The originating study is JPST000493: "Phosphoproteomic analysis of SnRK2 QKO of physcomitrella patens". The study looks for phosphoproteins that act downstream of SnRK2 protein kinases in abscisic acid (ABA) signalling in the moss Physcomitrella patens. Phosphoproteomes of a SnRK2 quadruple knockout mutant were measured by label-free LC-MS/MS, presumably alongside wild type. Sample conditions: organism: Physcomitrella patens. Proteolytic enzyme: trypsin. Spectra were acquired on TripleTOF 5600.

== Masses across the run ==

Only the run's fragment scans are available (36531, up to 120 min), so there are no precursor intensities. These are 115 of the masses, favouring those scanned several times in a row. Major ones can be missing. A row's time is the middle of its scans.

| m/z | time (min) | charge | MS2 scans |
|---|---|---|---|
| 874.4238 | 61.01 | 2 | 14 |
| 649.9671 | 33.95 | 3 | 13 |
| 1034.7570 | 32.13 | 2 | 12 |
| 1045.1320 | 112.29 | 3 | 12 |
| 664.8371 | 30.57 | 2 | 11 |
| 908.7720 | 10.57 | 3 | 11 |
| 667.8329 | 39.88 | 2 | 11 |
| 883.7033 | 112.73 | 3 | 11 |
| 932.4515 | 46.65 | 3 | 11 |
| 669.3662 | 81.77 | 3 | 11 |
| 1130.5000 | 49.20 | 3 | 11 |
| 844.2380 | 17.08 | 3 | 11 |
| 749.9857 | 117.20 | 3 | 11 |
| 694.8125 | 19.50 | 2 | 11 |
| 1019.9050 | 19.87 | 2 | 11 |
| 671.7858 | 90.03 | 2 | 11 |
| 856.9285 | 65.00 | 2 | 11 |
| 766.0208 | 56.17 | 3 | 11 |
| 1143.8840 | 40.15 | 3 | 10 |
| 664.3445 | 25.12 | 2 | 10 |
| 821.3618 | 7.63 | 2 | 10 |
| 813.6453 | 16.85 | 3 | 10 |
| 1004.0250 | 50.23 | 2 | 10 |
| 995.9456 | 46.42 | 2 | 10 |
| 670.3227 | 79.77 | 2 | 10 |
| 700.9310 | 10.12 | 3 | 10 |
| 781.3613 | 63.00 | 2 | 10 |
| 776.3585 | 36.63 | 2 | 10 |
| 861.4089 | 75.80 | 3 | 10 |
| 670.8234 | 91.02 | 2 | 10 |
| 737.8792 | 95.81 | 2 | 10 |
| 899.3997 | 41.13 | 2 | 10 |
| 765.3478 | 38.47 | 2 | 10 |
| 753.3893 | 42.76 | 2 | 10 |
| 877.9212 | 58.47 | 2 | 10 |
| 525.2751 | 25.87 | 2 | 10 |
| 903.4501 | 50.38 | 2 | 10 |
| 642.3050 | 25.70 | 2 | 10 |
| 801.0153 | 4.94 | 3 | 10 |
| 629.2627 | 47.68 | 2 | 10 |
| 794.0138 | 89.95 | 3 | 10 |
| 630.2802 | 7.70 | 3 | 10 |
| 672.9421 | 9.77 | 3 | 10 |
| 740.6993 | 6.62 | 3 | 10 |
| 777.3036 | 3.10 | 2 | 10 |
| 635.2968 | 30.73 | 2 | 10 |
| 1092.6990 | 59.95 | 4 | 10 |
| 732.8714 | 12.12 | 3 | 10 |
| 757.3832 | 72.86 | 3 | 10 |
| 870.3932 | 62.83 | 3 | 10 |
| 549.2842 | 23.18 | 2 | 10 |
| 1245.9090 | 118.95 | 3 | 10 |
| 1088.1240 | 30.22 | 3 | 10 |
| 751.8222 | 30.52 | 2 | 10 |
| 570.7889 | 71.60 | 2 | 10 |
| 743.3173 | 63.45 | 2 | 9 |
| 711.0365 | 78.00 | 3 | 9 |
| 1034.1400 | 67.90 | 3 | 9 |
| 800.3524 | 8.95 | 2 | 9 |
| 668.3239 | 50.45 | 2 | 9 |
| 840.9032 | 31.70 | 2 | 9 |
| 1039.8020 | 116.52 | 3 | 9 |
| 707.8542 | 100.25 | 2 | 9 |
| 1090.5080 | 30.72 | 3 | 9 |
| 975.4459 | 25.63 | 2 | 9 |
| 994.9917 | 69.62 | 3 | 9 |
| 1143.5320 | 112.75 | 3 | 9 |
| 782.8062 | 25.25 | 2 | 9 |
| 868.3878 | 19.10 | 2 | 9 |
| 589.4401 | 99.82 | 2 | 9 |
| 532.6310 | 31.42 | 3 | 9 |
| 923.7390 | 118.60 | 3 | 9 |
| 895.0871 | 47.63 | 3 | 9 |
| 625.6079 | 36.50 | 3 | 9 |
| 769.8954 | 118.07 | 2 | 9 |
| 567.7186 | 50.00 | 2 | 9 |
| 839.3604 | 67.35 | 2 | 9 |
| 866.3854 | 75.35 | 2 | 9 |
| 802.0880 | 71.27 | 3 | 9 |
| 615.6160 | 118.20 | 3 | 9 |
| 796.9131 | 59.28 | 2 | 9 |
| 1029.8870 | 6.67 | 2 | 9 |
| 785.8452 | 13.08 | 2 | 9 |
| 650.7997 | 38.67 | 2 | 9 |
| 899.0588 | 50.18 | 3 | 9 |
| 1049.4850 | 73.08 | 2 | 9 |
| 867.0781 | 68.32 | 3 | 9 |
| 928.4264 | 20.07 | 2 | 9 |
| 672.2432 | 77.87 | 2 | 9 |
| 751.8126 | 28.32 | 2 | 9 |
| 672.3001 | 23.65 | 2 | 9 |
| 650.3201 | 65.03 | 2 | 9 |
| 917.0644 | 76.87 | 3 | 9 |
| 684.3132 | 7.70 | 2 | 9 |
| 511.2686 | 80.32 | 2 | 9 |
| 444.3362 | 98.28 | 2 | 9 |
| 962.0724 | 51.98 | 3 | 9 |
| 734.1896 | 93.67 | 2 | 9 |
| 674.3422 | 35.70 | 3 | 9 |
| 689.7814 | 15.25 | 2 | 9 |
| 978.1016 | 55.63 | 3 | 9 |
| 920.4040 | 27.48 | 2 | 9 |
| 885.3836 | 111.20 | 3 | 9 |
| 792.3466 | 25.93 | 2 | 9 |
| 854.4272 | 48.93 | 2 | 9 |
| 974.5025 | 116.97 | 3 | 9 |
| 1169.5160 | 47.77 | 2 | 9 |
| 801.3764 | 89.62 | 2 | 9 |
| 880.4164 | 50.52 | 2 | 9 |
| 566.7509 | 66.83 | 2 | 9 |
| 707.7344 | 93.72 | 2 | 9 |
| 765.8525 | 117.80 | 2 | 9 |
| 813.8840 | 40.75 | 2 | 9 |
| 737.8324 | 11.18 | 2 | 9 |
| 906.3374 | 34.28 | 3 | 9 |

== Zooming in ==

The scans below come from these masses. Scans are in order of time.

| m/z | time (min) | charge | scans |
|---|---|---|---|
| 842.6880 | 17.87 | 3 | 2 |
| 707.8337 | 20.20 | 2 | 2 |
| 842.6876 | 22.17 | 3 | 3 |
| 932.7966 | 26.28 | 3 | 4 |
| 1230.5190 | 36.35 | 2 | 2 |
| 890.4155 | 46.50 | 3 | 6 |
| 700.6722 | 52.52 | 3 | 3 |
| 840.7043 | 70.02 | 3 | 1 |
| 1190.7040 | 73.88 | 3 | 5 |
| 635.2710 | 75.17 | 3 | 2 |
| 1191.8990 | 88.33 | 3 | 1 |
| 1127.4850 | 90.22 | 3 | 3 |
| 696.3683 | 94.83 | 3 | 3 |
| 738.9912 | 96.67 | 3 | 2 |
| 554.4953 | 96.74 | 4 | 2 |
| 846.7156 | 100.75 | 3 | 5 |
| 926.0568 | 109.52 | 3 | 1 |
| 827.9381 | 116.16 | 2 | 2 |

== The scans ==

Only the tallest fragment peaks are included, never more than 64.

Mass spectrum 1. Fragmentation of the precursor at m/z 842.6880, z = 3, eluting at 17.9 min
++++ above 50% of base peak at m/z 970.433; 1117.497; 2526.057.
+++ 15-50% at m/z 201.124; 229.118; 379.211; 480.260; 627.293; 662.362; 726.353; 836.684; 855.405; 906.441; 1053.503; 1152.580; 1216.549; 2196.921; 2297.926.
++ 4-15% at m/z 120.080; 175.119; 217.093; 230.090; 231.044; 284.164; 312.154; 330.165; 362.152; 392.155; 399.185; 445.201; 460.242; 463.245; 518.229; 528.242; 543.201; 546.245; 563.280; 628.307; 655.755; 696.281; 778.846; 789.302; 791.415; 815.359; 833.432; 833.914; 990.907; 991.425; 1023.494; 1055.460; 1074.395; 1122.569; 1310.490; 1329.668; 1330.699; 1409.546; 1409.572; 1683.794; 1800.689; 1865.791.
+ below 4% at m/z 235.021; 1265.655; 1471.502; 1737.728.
Peak identities:
* 1117.497 = y(9)
* 970.433 = y(8)
* 2526.057 = precursor
* 201.124 = a(2)
* 480.260 = y(4)
* 1053.503 = y(9)-CH4SO
* 855.405 = y(7)
* 627.293 = y(5)
* 229.118 = b(2)
* 726.353 = y(6)
* 2196.921 = y(17)
* 2297.926 = y(18)
* 836.684 = precursor-H2O+++
* 1216.549 = y(10)
* 379.211 = y(3)
* 662.362 = y(6)-CH4SO
* 330.165 = b(3)
* 120.080 = immonium F
* 1865.791 = y(14)
* 1409.546 = b(11)
* 1800.689 = b(14)
* 546.245 = b(5)
* 175.119 = y(1)
* 990.907 = y(15)++
* 1310.490 = b(10)
* 1329.668 = y(11)
* 399.185 = b(4)-H2O
* 312.154 = b(3)-H2O
* 1265.655 = y(11)-CH4SO
* 1737.728 = y(12)
Leading candidate: DLTSEDGAC(gsh)LVFDEVM(ox)TGFR (confidence 85%)

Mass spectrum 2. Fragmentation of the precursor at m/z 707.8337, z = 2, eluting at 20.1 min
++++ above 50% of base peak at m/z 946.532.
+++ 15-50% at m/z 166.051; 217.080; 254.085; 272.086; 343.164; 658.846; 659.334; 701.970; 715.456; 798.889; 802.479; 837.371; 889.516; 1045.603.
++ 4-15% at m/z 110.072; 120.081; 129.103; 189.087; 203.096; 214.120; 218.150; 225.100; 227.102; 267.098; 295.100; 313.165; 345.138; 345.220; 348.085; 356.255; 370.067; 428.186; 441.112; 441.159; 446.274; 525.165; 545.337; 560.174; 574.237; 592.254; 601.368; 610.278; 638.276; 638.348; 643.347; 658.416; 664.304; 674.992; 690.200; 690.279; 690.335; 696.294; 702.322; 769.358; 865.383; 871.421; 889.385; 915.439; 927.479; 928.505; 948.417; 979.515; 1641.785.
Peak identities:
* 946.532 = y(10)
* 658.846 = precursor-H3PO4++
* 272.086 = b(3)-H3PO4
* 1045.603 = y(11)
* 889.516 = y(9)
* 715.456 = y(7)
* 802.479 = y(8)
* 345.220 = y(3)
* 428.186 = b(5)-H3PO4
* 446.274 = y(4)
* 658.416 = y(6)
* 545.337 = y(5)
* 871.421 = b(10)-H3PO4
* 928.505 = y(10)-H2O
* 370.067 = b(3)
Leading candidate: S(ph)SDVGSSGLVTGIR (confidence 55%) or SS(ph)DVGSSGLVTGIR (confidence 45%)
The doubt is over which residue is modified.

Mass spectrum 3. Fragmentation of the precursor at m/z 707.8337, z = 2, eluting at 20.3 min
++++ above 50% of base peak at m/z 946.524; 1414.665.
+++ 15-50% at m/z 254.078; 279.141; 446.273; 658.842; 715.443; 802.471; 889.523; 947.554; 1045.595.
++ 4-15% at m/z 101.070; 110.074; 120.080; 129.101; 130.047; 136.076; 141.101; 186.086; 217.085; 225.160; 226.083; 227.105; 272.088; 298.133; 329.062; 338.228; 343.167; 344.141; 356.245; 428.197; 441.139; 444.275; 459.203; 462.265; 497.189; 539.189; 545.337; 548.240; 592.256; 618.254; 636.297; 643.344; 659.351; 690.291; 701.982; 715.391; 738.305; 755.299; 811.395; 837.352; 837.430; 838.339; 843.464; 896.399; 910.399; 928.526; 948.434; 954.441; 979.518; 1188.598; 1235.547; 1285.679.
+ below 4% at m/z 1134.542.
Peak identities:
* 946.524 = y(10)
* 802.471 = y(8)
* 1045.595 = y(11)
* 658.842 = precursor-H3PO4++
* 715.443 = y(7)
* 446.273 = y(4)
* 272.088 = b(3)-H3PO4
* 545.337 = y(5)
* 928.526 = y(10)-H2O
Leading candidate: S(ph)SDVGSSGLVTGIR (confidence 55%) or SS(ph)DVGSSGLVTGIR (confidence 40%)
The doubt is over which residue is modified.

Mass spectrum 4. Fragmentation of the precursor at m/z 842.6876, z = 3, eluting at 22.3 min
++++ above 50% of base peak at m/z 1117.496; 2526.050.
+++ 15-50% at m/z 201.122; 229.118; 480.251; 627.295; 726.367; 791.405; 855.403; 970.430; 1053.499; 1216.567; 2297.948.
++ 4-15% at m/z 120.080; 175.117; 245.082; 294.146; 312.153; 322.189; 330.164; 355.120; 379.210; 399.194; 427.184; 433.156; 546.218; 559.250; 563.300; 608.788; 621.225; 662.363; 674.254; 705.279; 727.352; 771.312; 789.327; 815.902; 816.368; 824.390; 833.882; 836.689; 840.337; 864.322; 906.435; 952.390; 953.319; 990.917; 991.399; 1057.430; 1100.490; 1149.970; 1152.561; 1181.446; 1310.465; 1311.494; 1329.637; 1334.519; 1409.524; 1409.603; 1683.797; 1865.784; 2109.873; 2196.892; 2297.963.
Same precursor as scan 1, but 4 min later. The peaks in common include scan 1's y(7), y(8), y(9), y(10), y(14), y(15)++, y(17) and y(18).
Peak identities:
* 1117.496 = y(9)
* 2526.050 = precursor
* 970.430 = y(8)
* 201.122 = a(2)
* 1053.499 = y(9)-CH4SO
* 627.295 = y(5)
* 2297.948 = y(18)
* 1216.567 = y(10)
* 855.403 = y(7)
* 791.405 = y(7)-CH4SO
* 229.118 = b(2)
* 480.251 = y(4)
* 726.367 = y(6)
* 2196.892 = y(17)
* 379.210 = y(3)
* 836.689 = precursor-H2O+++
* 330.164 = b(3)
* 906.435 = y(8)-CH4SO
* 662.363 = y(6)-CH4SO
* 559.250 = y(9)++
* 990.917 = y(15)++
* 1310.465 = b(10)
* 1152.561 = y(10)-CH4SO
* 789.327 = b(8)
* 2109.873 = y(16)
* 322.189 = y(2)
* 399.194 = b(4)-H2O
* 1329.637 = y(11)
* 312.153 = b(3)-H2O
* 1100.490 = y(9)-NH3
* 1865.784 = y(14)
* 433.156 = int TSED
* 120.080 = immonium F
* 771.312 = b(8)-H2O
* 175.117 = y(1)
* 608.788 = y(10)++
Leading candidate: DLTSEDGAC(gsh)LVFDEVM(ox)TGFR (confidence 90%)

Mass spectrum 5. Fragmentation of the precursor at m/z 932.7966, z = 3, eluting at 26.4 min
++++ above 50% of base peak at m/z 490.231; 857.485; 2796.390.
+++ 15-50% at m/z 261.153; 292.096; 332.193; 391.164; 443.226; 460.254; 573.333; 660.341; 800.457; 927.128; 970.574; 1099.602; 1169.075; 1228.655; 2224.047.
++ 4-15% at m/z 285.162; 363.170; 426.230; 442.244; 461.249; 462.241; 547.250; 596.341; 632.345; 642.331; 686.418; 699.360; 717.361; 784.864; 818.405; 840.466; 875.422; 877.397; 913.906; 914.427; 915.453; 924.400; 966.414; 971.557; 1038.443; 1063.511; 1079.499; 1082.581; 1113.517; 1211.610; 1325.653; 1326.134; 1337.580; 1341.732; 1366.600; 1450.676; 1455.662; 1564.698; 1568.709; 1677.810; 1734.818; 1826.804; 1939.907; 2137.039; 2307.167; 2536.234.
Peak identities:
* 857.485 = y(8)
* 2796.390 = precursor
* 490.231 = b(5)
* 460.254 = y(4)
* 660.341 = b(7)
* 332.193 = y(3)
* 1228.655 = y(11)
* 573.333 = y(5)
* 800.457 = y(7)
* 391.164 = b(4)
* 970.574 = y(9)
* 2224.047 = b(23)
* 927.128 = precursor-NH3+++
* 292.096 = b(3)
* 1099.602 = y(10)
* 443.226 = y(4)-NH3
* 261.153 = y(2)
* 2137.039 = y(21)
* 1455.662 = b(16)
* 818.405 = b(9)
* 840.466 = y(8)-NH3
* 686.418 = y(6)
* 1568.709 = b(17)
* 1211.610 = y(11)-NH3
* 462.241 = a(5)
* 2307.167 = y(23)
* 717.361 = b(8)
* 1939.907 = b(20)
* 596.341 = b(7)-CH4SO
* 642.331 = b(7)-H2O
* 632.345 = a(7)
* 2536.234 = b(26)
* 547.250 = b(6)
* 1082.581 = y(10)-NH3
* 1341.732 = y(12)
* 1366.600 = b(15)-H2O
* 1826.804 = b(19)
* 875.422 = b(10)
* 363.170 = a(4)
* 1063.511 = b(12)
* 699.360 = b(8)-H2O
Leading candidate: SGM(ox)VVGLGTGSTSSM(ox)AIEELGNLIQANK (confidence 99%)

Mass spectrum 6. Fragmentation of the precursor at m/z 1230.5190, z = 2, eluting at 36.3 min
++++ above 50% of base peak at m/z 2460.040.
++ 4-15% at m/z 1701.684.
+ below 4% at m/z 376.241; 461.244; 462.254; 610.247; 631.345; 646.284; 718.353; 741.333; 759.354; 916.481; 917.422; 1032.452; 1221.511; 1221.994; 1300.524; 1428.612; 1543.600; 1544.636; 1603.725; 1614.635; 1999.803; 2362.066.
Peak identities:
* 2460.040 = precursor
* 1701.684 = y(16)
* 916.481 = y(9)
* 741.333 = b(8)-H2O
* 759.354 = b(8)
* 1221.994 = precursor-NH3++
* 1221.511 = precursor-H2O++
* 1614.635 = y(15)
* 631.345 = y(6)
* 461.244 = y(4)
* 1428.612 = y(13)
* 1543.600 = y(14)
* 1603.725 = y(16)-H3PO4
* 1032.452 = b(11)
* 917.422 = b(10)
* 1999.803 = b(20)
Leading candidate: GSGEDSLLSADESES(ph)PTSGLNAEK (confidence 70%) or GSGEDSLLSADES(ph)ESPTSGLNAEK (confidence 15%)
The doubt is over which residue is modified.

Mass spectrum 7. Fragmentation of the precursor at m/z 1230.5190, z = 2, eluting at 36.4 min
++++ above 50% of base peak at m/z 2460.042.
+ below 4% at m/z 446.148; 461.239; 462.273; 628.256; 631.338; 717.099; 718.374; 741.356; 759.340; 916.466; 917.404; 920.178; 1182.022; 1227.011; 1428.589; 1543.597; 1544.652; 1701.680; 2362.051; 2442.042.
Peak identities:
* 1701.680 = y(16)
* 916.466 = y(9)
* 1543.597 = y(14)
* 461.239 = y(4)
* 759.340 = b(8)
* 741.356 = b(8)-H2O
* 917.404 = b(10)
* 628.256 = b(7)-H2O
* 718.374 = y(7)
* 1428.589 = y(13)
* 631.338 = y(6)
* 446.148 = b(5)
Leading candidate: GSGEDSLLSADESES(ph)PTSGLNAEK (confidence 70%) or GSGEDSLLSADES(ph)ESPTSGLNAEK (confidence 15%)
The doubt is over which residue is modified.

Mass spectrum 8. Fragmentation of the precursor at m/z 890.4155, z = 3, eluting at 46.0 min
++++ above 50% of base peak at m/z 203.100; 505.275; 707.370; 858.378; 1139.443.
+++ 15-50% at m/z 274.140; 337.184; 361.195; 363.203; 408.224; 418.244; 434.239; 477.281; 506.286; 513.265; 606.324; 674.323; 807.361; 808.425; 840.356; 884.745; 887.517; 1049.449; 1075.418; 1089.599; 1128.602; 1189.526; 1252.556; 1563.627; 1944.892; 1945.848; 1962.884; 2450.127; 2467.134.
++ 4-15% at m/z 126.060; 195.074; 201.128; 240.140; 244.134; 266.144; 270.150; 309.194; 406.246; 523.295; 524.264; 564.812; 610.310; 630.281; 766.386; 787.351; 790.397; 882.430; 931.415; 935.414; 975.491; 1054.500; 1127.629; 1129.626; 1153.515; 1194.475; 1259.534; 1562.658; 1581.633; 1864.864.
Peak identities:
* 203.100 = y(2)
* 505.275 = int PPPAAA
* 707.370 = y(8)
* 858.378 = b(9)
* 434.239 = int PPPAA
* 2467.134 = b(26)
* 1945.848 = b(20)-NH3
* 2450.127 = b(26)-NH3
* 363.203 = int PPPA
* 808.425 = y(9)
* 1962.884 = b(20)
* 884.745 = precursor-NH3+++
* 513.265 = y(6)
* 1563.627 = b(16)-NH3
* 274.140 = y(3)
* 1089.599 = y(12)
* 337.184 = int PPAA
* 1944.892 = b(20)-H2O
* 408.224 = int PPAAA
* 1864.864 = b(20)-H3PO4
* 610.310 = y(7)
* 1054.500 = b(11)
* 790.397 = y(9)-H2O
* 787.351 = b(8)
* 1562.658 = b(16)-H2O
Leading candidate: VETGPTSDAPVSASNS(ph)PLATPPPAAAPS (confidence 50%) or VETGPTSDAPVSAS(ph)NSPLATPPPAAAPS (confidence 25%) or VETGPTSDAPVS(ph)ASNSPLATPPPAAAPS (confidence 15%)
The doubt is over which residue is modified.

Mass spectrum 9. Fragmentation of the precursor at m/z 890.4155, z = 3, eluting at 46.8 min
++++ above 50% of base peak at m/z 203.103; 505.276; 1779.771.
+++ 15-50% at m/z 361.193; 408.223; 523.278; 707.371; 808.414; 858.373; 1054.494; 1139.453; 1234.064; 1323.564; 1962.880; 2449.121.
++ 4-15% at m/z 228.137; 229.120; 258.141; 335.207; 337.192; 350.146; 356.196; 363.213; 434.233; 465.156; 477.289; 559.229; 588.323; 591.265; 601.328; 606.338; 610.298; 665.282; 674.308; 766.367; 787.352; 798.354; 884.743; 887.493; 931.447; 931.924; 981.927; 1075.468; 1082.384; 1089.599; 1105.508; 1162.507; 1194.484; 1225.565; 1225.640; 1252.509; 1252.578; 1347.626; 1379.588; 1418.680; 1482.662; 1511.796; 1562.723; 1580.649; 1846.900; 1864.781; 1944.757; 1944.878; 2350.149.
Peak identities:
* 203.103 = y(2)
* 505.276 = int PPPAAA
* 707.371 = y(8)
* 858.373 = b(9)
* 808.414 = y(9)
* 1962.880 = b(20)
* 408.223 = int PPAAA
* 1054.494 = b(11)
* 2449.121 = b(26)-H2O
* 1944.878 = b(20)-H2O
* 884.743 = precursor-NH3+++
* 1089.599 = y(12)
* 1482.662 = b(16)-H3PO4
* 1580.649 = b(16)
* 787.352 = b(8)
* 229.120 = b(2)
* 1379.588 = b(14)
Leading candidate: VETGPTSDAPVSAS(ph)NSPLATPPPAAAPS (confidence 35%) or VETGPTSDAPVS(ph)ASNSPLATPPPAAAPS (confidence 30%) or VETGPTSDAPVSASNS(ph)PLATPPPAAAPS (confidence 20%)
The doubt is over which residue is modified.

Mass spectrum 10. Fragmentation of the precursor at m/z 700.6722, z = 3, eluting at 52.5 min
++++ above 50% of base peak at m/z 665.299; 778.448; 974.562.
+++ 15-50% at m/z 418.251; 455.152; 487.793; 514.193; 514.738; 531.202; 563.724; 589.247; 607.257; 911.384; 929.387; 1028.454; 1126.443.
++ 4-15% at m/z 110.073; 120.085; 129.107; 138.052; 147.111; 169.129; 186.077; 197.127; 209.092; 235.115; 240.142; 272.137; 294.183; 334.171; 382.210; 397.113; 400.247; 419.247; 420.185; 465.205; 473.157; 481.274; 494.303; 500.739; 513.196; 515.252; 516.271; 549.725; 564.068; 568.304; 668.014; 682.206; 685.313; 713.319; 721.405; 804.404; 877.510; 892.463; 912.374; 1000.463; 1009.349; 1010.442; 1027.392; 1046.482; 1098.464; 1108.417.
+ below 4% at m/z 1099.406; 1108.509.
Peak identities:
* 974.562 = y(10)
* 778.448 = y(8)
* 1126.443 = b(9)
* 487.793 = y(10)++
* 1028.454 = b(9)-H3PO4
* 929.387 = b(8)-H3PO4
* 563.724 = b(9)++
* 514.193 = b(8)++
* 514.738 = b(9)-H3PO4++
* 494.303 = y(4)
* 877.510 = y(9)
* 713.319 = b(6)-H3PO4
* 465.205 = b(8)-H3PO4++
* 515.252 = b(4)
* 382.210 = int PVGGA
* 294.183 = y(2)
* 272.137 = b(2)
* 147.111 = y(1)
* 1027.392 = b(8)
* 197.127 = int VP
* 668.014 = precursor-H3PO4+++
* 1009.349 = b(8)-H2O
* 1108.417 = b(9)-H2O
Leading candidate: RDKDS(ph)ETDVPVGGAVSLFK (confidence 85%) or RDKDSET(ph)DVPVGGAVSLFK (confidence 15%)
The doubt is over which residue is modified.

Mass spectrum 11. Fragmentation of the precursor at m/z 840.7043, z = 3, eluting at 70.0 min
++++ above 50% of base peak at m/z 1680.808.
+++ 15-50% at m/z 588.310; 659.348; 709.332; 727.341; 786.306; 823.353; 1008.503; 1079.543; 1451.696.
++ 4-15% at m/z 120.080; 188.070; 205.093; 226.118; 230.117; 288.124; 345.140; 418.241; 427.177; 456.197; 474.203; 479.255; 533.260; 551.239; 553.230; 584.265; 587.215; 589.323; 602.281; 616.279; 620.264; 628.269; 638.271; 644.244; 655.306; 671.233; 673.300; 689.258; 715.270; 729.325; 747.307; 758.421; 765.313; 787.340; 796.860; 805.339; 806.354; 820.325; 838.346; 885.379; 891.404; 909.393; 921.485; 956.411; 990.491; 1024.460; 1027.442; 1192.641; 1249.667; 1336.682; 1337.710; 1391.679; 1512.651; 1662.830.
Peak identities:
* 727.341 = b(7)
* 709.332 = b(7)-H2O
* 474.203 = b(4)
* 909.393 = y(9)
* 205.093 = y(1)
* 628.269 = b(6)
* 553.230 = b(5)-H2O
* 638.271 = y(6)
* 838.346 = y(8)
* 456.197 = b(4)-H2O
* 820.325 = y(8)-H2O
* 620.264 = y(6)-H2O
* 1512.651 = b(15)
* 1024.460 = b(10)
* 551.239 = y(5)
Leading candidate: M(ox)TPQPGVPAEEC(cam)GAAVAAESSTGTW (confidence 75%) or MTPQP(ox)GVPAEEC(cam)GAAVAAESSTGTW (confidence 10%)
The doubt is over which residue is modified.

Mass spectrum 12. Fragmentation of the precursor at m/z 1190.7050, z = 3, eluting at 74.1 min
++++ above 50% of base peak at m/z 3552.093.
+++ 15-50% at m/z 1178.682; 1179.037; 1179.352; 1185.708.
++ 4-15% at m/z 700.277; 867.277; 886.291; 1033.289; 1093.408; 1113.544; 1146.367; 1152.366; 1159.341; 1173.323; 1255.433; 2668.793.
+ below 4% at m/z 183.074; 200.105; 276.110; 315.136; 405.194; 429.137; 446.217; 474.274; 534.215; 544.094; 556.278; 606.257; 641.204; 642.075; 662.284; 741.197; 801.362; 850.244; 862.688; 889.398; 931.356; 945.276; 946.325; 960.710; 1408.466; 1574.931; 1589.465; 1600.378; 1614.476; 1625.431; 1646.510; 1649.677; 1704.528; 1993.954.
Peak identities: none
Leading candidate: no peptide assigned

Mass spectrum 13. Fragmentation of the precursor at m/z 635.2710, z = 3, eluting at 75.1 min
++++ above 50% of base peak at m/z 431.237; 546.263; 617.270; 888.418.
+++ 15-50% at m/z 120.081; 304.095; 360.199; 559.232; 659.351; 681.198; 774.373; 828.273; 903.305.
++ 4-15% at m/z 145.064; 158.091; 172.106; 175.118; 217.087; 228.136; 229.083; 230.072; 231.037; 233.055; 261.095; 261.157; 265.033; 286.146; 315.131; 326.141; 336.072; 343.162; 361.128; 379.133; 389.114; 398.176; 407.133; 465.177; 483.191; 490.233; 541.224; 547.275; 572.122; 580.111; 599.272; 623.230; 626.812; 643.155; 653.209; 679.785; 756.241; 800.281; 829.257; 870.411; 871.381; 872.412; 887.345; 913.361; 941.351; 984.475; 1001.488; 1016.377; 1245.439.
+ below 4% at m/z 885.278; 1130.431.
Peak identities:
* 546.263 = y(6)
* 431.237 = y(5)
* 888.418 = y(9)
* 774.373 = y(8)
* 360.199 = y(4)
* 659.351 = y(7)
* 903.305 = b(5)
* 120.081 = immonium F
* 643.155 = b(3)
* 343.162 = int IND
* 1016.377 = b(6)
* 871.381 = y(9)-NH3
* 870.411 = y(9)-H2O
* 490.233 = int FIND
* 1001.488 = y(10)
* 228.136 = int IN
* 315.131 = int DAGA
* 175.118 = y(1)
* 158.091 = y(1)-NH3
* 756.241 = b(4)
* 984.475 = y(10)-NH3
* 1130.431 = b(7)
Leading candidate: M(ox)C(gsh)SLFINDLDAGAGR (confidence 90%)

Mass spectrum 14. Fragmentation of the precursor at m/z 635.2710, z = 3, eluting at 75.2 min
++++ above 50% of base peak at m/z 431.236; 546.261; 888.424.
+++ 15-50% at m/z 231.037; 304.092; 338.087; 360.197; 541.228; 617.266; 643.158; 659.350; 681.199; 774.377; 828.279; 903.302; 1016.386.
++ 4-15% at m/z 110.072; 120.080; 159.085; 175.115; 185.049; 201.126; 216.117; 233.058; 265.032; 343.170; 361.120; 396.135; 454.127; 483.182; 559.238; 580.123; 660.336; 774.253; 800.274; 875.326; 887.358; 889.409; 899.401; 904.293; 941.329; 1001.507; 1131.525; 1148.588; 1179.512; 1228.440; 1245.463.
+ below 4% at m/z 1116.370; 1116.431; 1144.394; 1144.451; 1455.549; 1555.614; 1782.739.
Same precursor as scan 13 and at about the same time. Recurring here: that scan's b(6), y(4), y(5), y(6), y(7), y(8), y(9) and y(10).
Peak identities:
* 546.261 = y(6)
* 431.236 = y(5)
* 888.424 = y(9)
* 360.197 = y(4)
* 903.302 = b(5)
* 659.350 = y(7)
* 774.377 = y(8)
* 1016.386 = b(6)
* 643.158 = b(3)
* 1245.463 = b(8)
* 120.080 = immonium F
* 343.170 = y(4)-NH3
* 201.126 = int SL
* 1131.525 = y(11)-NH3
* 1001.507 = y(10)
* 1148.588 = y(11)
* 1228.440 = b(8)-NH3
* 1455.549 = b(10)-H2O
Leading candidate: M(ox)C(gsh)SLFINDLDAGAGR (confidence 85%)

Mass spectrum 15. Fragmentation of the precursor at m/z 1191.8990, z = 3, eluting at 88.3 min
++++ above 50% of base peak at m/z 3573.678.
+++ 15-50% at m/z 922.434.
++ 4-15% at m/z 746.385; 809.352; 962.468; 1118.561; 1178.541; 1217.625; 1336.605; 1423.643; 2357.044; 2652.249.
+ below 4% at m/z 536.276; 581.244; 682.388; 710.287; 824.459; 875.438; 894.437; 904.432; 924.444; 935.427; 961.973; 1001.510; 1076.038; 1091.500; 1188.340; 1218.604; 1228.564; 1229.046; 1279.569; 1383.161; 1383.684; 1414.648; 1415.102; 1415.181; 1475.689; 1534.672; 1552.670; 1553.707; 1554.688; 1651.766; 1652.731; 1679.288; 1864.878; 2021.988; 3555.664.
Peak identities:
* 3573.678 = precursor
* 922.434 = b(8)
* 2652.249 = y(27)
* 746.385 = y(7)
* 809.352 = b(7)
* 1217.625 = b(11)
* 1178.541 = y(11)
* 1423.643 = y(14)
* 2357.044 = y(24)
* 1118.561 = b(10)
* 962.468 = y(9)
* 1336.605 = y(13)
* 1414.648 = b(28)++
* 1552.670 = y(15)
* 1651.766 = y(16)
* 581.244 = b(5)
* 824.459 = b(8)-H3PO4
* 1228.564 = y(25)++
* 1076.038 = b(21)++
* 1091.500 = y(10)
* 2021.988 = b(20)
* 875.438 = y(8)
* 1279.569 = y(12)
* 1383.161 = y(28)++
* 961.973 = b(19)++
* 710.287 = b(6)
* 1864.878 = y(19)
* 682.388 = y(7)-CH4SO
* 1534.672 = y(15)-H2O
* 904.432 = y(18)++
Leading candidate: SRS(ph)GIEVIPVVGSNSFGGVVESGTSESEPQM(ox)GVAK (confidence 60%) or S(ph)RSGIEVIPVVGSNSFGGVVESGTSESEPQM(ox)GVAK (confidence 40%)
The doubt is over which residue is modified.

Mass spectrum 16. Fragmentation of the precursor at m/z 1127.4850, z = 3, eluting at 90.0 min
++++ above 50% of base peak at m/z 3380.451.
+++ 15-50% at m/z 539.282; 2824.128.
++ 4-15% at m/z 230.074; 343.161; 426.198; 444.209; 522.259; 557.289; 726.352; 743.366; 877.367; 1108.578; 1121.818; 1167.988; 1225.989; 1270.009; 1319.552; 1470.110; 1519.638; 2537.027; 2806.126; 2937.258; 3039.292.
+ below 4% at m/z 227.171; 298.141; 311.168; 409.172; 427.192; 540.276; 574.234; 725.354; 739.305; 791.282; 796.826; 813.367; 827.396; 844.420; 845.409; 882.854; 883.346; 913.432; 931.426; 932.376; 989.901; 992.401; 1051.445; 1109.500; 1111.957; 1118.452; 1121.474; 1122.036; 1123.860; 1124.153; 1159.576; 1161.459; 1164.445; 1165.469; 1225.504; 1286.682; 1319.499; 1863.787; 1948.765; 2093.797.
Peak identities:
* 3380.451 = precursor
* 2824.128 = y(25)
* 539.282 = b(5)-H2O
* 1319.552 = y(24)++
* 2537.027 = y(23)
* 426.198 = b(4)-H2O
* 444.209 = b(4)
* 743.366 = b(6)
* 1121.818 = precursor-NH3+++
* 726.352 = b(6)-NH3
* 230.074 = b(2)
* 877.367 = y(7)
* 1519.638 = y(27)++
* 2806.126 = y(25)-H2O
* 557.289 = b(5)
* 343.161 = b(3)
* 2937.258 = y(26)
* 1167.988 = y(21)++
* 844.420 = b(7)
* 725.354 = b(6)-H2O
* 1121.474 = precursor-H2O+++
* 2093.797 = y(19)
* 1225.504 = y(22)++
* 813.367 = y(7)-CH4SO
* 540.276 = b(5)-NH3
* 1159.576 = b(10)
* 574.234 = y(5)
* 827.396 = b(7)-NH3
* 992.401 = y(8)
* 882.854 = y(16)++
* 989.901 = y(18)++
* 796.826 = y(14)++
* 1863.787 = y(17)
* 1164.445 = y(10)
* 932.376 = y(17)++
* 739.305 = y(13)++
* 913.432 = b(8)-H2O
Leading candidate: DNLTLWTSDLQDDVGDDQGKGDDM(ox)RPEEAE (confidence 99%)

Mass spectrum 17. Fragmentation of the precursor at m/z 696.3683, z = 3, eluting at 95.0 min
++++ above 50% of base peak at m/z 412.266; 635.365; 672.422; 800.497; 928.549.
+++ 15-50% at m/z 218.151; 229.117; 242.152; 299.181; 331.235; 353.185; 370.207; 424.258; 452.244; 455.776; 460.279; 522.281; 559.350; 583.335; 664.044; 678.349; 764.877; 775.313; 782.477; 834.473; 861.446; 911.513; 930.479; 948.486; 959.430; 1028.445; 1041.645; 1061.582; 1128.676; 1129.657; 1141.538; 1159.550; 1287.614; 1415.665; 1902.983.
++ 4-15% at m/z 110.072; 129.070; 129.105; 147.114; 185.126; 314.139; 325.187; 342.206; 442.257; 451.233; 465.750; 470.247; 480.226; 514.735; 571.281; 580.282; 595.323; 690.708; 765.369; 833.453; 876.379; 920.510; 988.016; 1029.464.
Peak identities:
* 635.365 = b(7)-H3PO4
* 800.497 = y(7)
* 928.549 = y(8)
* 412.266 = b(4)
* 672.422 = y(6)
* 460.279 = y(4)
* 959.430 = b(9)
* 911.513 = y(8)-NH3
* 559.350 = y(5)
* 1287.614 = b(12)
* 948.486 = b(10)-H3PO4
* 218.151 = y(2)
* 455.776 = y(8)-H2O++
* 1041.645 = y(9)
* 861.446 = b(9)-H3PO4
* 1028.445 = b(10)-H2O
* 782.477 = y(7)-H2O
* 1902.983 = y(17)
* 331.235 = y(3)
* 229.117 = int VE
* 764.877 = b(14)++
* 1159.550 = b(11)
* 1415.665 = b(13)
* 1128.676 = y(10)
* 242.152 = int LQ
* 1141.538 = b(11)-H2O
* 1061.582 = b(11)-H3PO4
* 595.323 = b(12)-H3PO4++
* 580.282 = b(11)++
* 571.281 = b(11)-H2O++
* 147.114 = y(1)
* 185.126 = b(2)
* 514.735 = b(10)-H2O++
* 480.226 = b(9)++
* 342.206 = int LVE
Leading candidate: LAARPGS(ph)PESLQQLVEIAK (confidence 98%)

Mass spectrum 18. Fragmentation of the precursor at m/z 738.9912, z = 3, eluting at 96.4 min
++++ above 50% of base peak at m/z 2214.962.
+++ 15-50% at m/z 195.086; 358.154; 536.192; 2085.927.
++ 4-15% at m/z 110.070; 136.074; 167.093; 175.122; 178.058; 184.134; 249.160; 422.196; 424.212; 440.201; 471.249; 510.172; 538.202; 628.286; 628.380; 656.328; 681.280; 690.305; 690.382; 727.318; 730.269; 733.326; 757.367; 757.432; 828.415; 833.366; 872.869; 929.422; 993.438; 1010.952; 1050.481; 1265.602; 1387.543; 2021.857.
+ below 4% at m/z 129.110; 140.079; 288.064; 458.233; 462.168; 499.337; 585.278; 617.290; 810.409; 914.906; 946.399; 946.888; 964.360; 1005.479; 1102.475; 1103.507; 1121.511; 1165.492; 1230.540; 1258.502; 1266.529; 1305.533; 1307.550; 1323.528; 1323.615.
Peak identities:
* 2214.962 = precursor
* 358.154 = b(3)
* 195.086 = b(2)
* 733.326 = precursor-NH3+++
* 1010.952 = y(15)++
* 167.093 = a(2)
* 1387.543 = y(9)
* 136.074 = immonium Y
* 175.122 = y(1)
* 110.070 = immonium H
* 757.367 = b(7)
* 929.422 = y(14)++
* 628.380 = y(5)-CH4SO
* 656.328 = b(6)
* 828.415 = b(8)
* 872.869 = y(13)++
* 810.409 = b(8)-H2O
* 499.337 = y(4)-CH4SO
* 585.278 = b(5)
Leading candidate: GHYLNATAGTC(gsh)EEM(ox)IKR (confidence 40%) or GHYLNATAGTC(gsh)EEM(ox)LKR (confidence 40%)
The sequence fits with Ile and with Leu.

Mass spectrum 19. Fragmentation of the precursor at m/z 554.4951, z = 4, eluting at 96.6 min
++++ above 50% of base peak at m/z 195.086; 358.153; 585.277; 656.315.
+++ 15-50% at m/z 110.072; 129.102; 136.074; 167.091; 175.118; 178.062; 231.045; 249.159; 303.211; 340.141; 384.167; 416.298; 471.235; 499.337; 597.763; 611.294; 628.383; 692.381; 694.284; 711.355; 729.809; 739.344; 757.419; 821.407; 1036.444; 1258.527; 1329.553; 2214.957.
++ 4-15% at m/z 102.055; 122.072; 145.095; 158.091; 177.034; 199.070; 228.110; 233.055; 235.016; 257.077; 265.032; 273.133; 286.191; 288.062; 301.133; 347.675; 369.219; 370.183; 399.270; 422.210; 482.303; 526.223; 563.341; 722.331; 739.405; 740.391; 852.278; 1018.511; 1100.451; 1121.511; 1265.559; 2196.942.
Peak identities:
* 358.153 = b(3)
* 195.086 = b(2)
* 656.315 = b(6)
* 585.277 = b(5)
* 499.337 = y(4)-CH4SO
* 175.118 = y(1)
* 757.419 = y(6)-CH4SO
* 694.284 = y(9)++
* 2214.957 = precursor
* 416.298 = y(3)
* 110.072 = immonium H
* 136.074 = immonium Y
* 739.344 = b(7)-H2O
* 471.235 = b(4)
* 167.091 = a(2)
* 692.381 = y(5)
* 303.211 = y(2)
* 729.809 = y(10)++
* 340.141 = b(3)-H2O
* 821.407 = y(6)
* 370.183 = b(7)-H2O++
* 286.191 = y(2)-NH3
* 563.341 = y(4)
* 158.091 = y(1)-NH3
* 399.270 = y(3)-NH3
* 102.055 = immonium E
Leading candidate: GHYLNATAGTC(gsh)EEM(ox)IKR (confidence 45%) or GHYLNATAGTC(gsh)EEM(ox)LKR (confidence 45%)
The sequence fits with Ile and with Leu.

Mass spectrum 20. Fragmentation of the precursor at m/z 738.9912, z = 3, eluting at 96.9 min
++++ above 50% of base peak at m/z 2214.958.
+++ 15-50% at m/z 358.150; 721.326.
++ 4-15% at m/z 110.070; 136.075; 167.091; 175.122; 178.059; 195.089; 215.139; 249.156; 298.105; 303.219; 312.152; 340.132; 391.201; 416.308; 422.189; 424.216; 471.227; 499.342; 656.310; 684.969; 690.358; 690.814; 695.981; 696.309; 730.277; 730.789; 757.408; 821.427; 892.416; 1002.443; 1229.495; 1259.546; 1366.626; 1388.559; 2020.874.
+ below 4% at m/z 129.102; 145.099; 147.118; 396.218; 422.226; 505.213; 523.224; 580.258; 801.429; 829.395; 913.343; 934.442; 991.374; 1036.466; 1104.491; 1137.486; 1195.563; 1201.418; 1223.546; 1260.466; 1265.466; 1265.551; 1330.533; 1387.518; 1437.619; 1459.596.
Peak identities:
* 2214.958 = precursor
* 358.150 = b(3)
* 195.089 = b(2)
* 471.227 = b(4)
* 656.310 = b(6)
* 821.427 = y(6)
* 2020.874 = y(15)
* 136.075 = immonium Y
* 167.091 = a(2)
* 175.122 = y(1)
* 303.219 = y(2)
* 110.070 = immonium H
* 1002.443 = y(15)-NH3++
* 1229.495 = y(7)
* 1330.533 = y(8)
Leading candidate: GHYLNATAGTC(gsh)EEM(ox)IKR (confidence 45%) or GHYLNATAGTC(gsh)EEM(ox)LKR (confidence 45%)
The sequence fits with Ile and with Leu.

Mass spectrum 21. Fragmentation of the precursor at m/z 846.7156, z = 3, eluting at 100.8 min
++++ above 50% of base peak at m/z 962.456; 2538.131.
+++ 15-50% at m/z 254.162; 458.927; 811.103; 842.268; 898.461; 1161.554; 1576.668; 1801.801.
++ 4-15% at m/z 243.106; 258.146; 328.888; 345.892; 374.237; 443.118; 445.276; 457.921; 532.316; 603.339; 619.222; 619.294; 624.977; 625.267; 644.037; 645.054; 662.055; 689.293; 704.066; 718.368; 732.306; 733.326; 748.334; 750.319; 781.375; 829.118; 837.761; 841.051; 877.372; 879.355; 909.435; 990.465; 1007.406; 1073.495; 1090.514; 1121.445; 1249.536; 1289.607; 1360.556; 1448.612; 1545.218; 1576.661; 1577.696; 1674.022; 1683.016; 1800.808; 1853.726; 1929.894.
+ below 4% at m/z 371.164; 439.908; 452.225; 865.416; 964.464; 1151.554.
Peak identities:
* 962.456 = y(9)
* 2538.131 = precursor
* 254.162 = b(2)
* 898.461 = y(9)-CH4SO
* 1161.554 = y(11)
* 1576.668 = b(13)
* 732.306 = b(6)-H2O
* 879.355 = b(7)
* 1090.514 = y(10)
* 689.293 = b(11)++
* 1448.612 = b(12)
* 1007.406 = b(8)
* 781.375 = b(7)-H3PO4
* 532.316 = y(5)
* 1073.495 = y(10)-NH3
* 603.339 = y(6)
* 750.319 = b(6)
* 1121.445 = b(9)
* 1289.607 = y(12)
* 1249.536 = b(10)
* 718.368 = y(7)
* 258.146 = y(5)-NH3++
* 909.435 = b(8)-H3PO4
* 1360.556 = b(11)-NH3
* 374.237 = y(3)
* 445.276 = y(4)
* 625.267 = b(10)++
* 619.222 = b(5)-H2O
* 243.106 = int QN
* 841.051 = precursor-NH3+++
* 371.164 = int QNQ
* 452.225 = b(4)-H3PO4
* 865.416 = y(8)
* 1151.554 = b(10)-H3PO4
Leading candidate: RPS(ph)ESIEQNQQAQPM(ox)DASANLK (confidence 95%)

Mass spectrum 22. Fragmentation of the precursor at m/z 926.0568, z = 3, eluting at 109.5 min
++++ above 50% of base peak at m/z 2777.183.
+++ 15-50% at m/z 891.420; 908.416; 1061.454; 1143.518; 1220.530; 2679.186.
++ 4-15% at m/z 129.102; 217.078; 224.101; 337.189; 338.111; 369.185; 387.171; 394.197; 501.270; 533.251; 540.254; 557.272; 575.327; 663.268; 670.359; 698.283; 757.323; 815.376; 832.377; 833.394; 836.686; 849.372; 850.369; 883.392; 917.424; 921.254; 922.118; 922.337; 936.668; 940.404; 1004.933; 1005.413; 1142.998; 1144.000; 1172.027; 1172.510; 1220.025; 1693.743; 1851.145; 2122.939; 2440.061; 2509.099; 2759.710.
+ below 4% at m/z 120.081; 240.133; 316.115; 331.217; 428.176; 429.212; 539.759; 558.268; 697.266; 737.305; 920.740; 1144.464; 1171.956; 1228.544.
Peak identities:
* 1061.454 = y(17)++
* 338.111 = b(3)
* 1142.998 = y(18)++
* 670.359 = b(7)-H3PO4
* 1004.933 = y(16)++
* 557.272 = b(6)-H3PO4
* 369.185 = y(5)++
* 940.404 = y(15)++
* 1220.025 = y(20)++
* 337.189 = b(4)-H3PO4
* 1693.743 = y(13)
* 240.133 = b(3)-H3PO4
* 331.217 = y(2)
* 539.759 = y(8)++
Leading candidate: GLS(ph)PGYLEDALEEEDEPDQYDRR (confidence 90%)

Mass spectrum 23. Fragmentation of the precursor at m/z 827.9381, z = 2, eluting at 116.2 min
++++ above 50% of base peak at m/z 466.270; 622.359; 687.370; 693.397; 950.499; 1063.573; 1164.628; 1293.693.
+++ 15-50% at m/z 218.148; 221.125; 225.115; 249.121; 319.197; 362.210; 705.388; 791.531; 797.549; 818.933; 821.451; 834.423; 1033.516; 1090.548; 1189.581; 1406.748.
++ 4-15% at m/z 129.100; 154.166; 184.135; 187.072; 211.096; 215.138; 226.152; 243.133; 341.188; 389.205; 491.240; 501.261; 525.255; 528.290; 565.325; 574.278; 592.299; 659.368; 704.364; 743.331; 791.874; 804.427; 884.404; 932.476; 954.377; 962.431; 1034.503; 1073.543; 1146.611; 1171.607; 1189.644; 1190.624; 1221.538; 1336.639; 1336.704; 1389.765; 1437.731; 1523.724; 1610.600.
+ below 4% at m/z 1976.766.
Peak identities:
* 950.499 = y(9)
* 1164.628 = y(11)
* 622.359 = y(6)
* 1063.573 = y(10)
* 687.370 = b(6)-H2O
* 466.270 = y(4)
* 693.397 = y(7)
* 1293.693 = y(12)
* 249.121 = b(2)
* 818.933 = precursor-H2O++
* 821.451 = y(8)
* 221.125 = a(2)
* 834.423 = b(7)
* 319.197 = y(3)
* 362.210 = b(3)
* 1090.548 = b(10)
* 1033.516 = b(9)
* 218.148 = y(2)
* 705.388 = b(6)
* 1406.748 = y(13)
* 804.427 = y(8)-NH3
* 215.138 = int TI
* 243.133 = int IE
* 592.299 = b(5)
* 574.278 = b(5)-H2O
* 932.476 = y(9)-H2O
* 565.325 = y(5)
* 1171.607 = b(11)-H2O
* 1336.704 = b(12)
* 1146.611 = y(11)-H2O
* 1437.731 = b(13)
Leading candidate: TFIETIEQAGVFTAK (confidence 99%)

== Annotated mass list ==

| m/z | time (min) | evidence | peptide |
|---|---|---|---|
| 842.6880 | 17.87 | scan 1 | DLTSEDGAC(gsh)LVFDEVM(ox)TGFR |
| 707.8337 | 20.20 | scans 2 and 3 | S(ph)SDVGSSGLVTGIR (site uncertain) |
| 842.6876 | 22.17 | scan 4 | DLTSEDGAC(gsh)LVFDEVM(ox)TGFR |
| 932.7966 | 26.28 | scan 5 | SGM(ox)VVGLGTGSTSSM(ox)AIEELGNLIQANK |
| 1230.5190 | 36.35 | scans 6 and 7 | GSGEDSLLSADESES(ph)PTSGLNAEK (site uncertain) |
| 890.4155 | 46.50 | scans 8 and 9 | VETGPTSDAPVSASNS(ph)PLATPPPAAAPS (site uncertain) |
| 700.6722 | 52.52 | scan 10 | RDKDS(ph)ETDVPVGGAVSLFK (site uncertain) |
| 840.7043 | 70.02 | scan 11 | M(ox)TPQPGVPAEEC(cam)GAAVAAESSTGTW (site uncertain) |
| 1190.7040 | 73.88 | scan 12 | unassigned |
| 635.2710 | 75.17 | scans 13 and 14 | M(ox)C(gsh)SLFINDLDAGAGR |
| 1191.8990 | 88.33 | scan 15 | SRS(ph)GIEVIPVVGSNSFGGVVESGTSESEPQM(ox)GVAK (site uncertain) |
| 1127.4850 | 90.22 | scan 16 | DNLTLWTSDLQDDVGDDQGKGDDM(ox)RPEEAE |
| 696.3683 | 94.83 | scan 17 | LAARPGS(ph)PESLQQLVEIAK |
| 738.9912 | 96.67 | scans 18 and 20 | GHYLNATAGTC(gsh)EEM(ox)IKR (I or L uncertain) |
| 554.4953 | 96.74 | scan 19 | GHYLNATAGTC(gsh)EEM(ox)IKR (I or L uncertain) |
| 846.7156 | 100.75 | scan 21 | RPS(ph)ESIEQNQQAQPM(ox)DASANLK |
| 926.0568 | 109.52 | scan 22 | GLS(ph)PGYLEDALEEEDEPDQYDRR |
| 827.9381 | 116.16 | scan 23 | TFIETIEQAGVFTAK |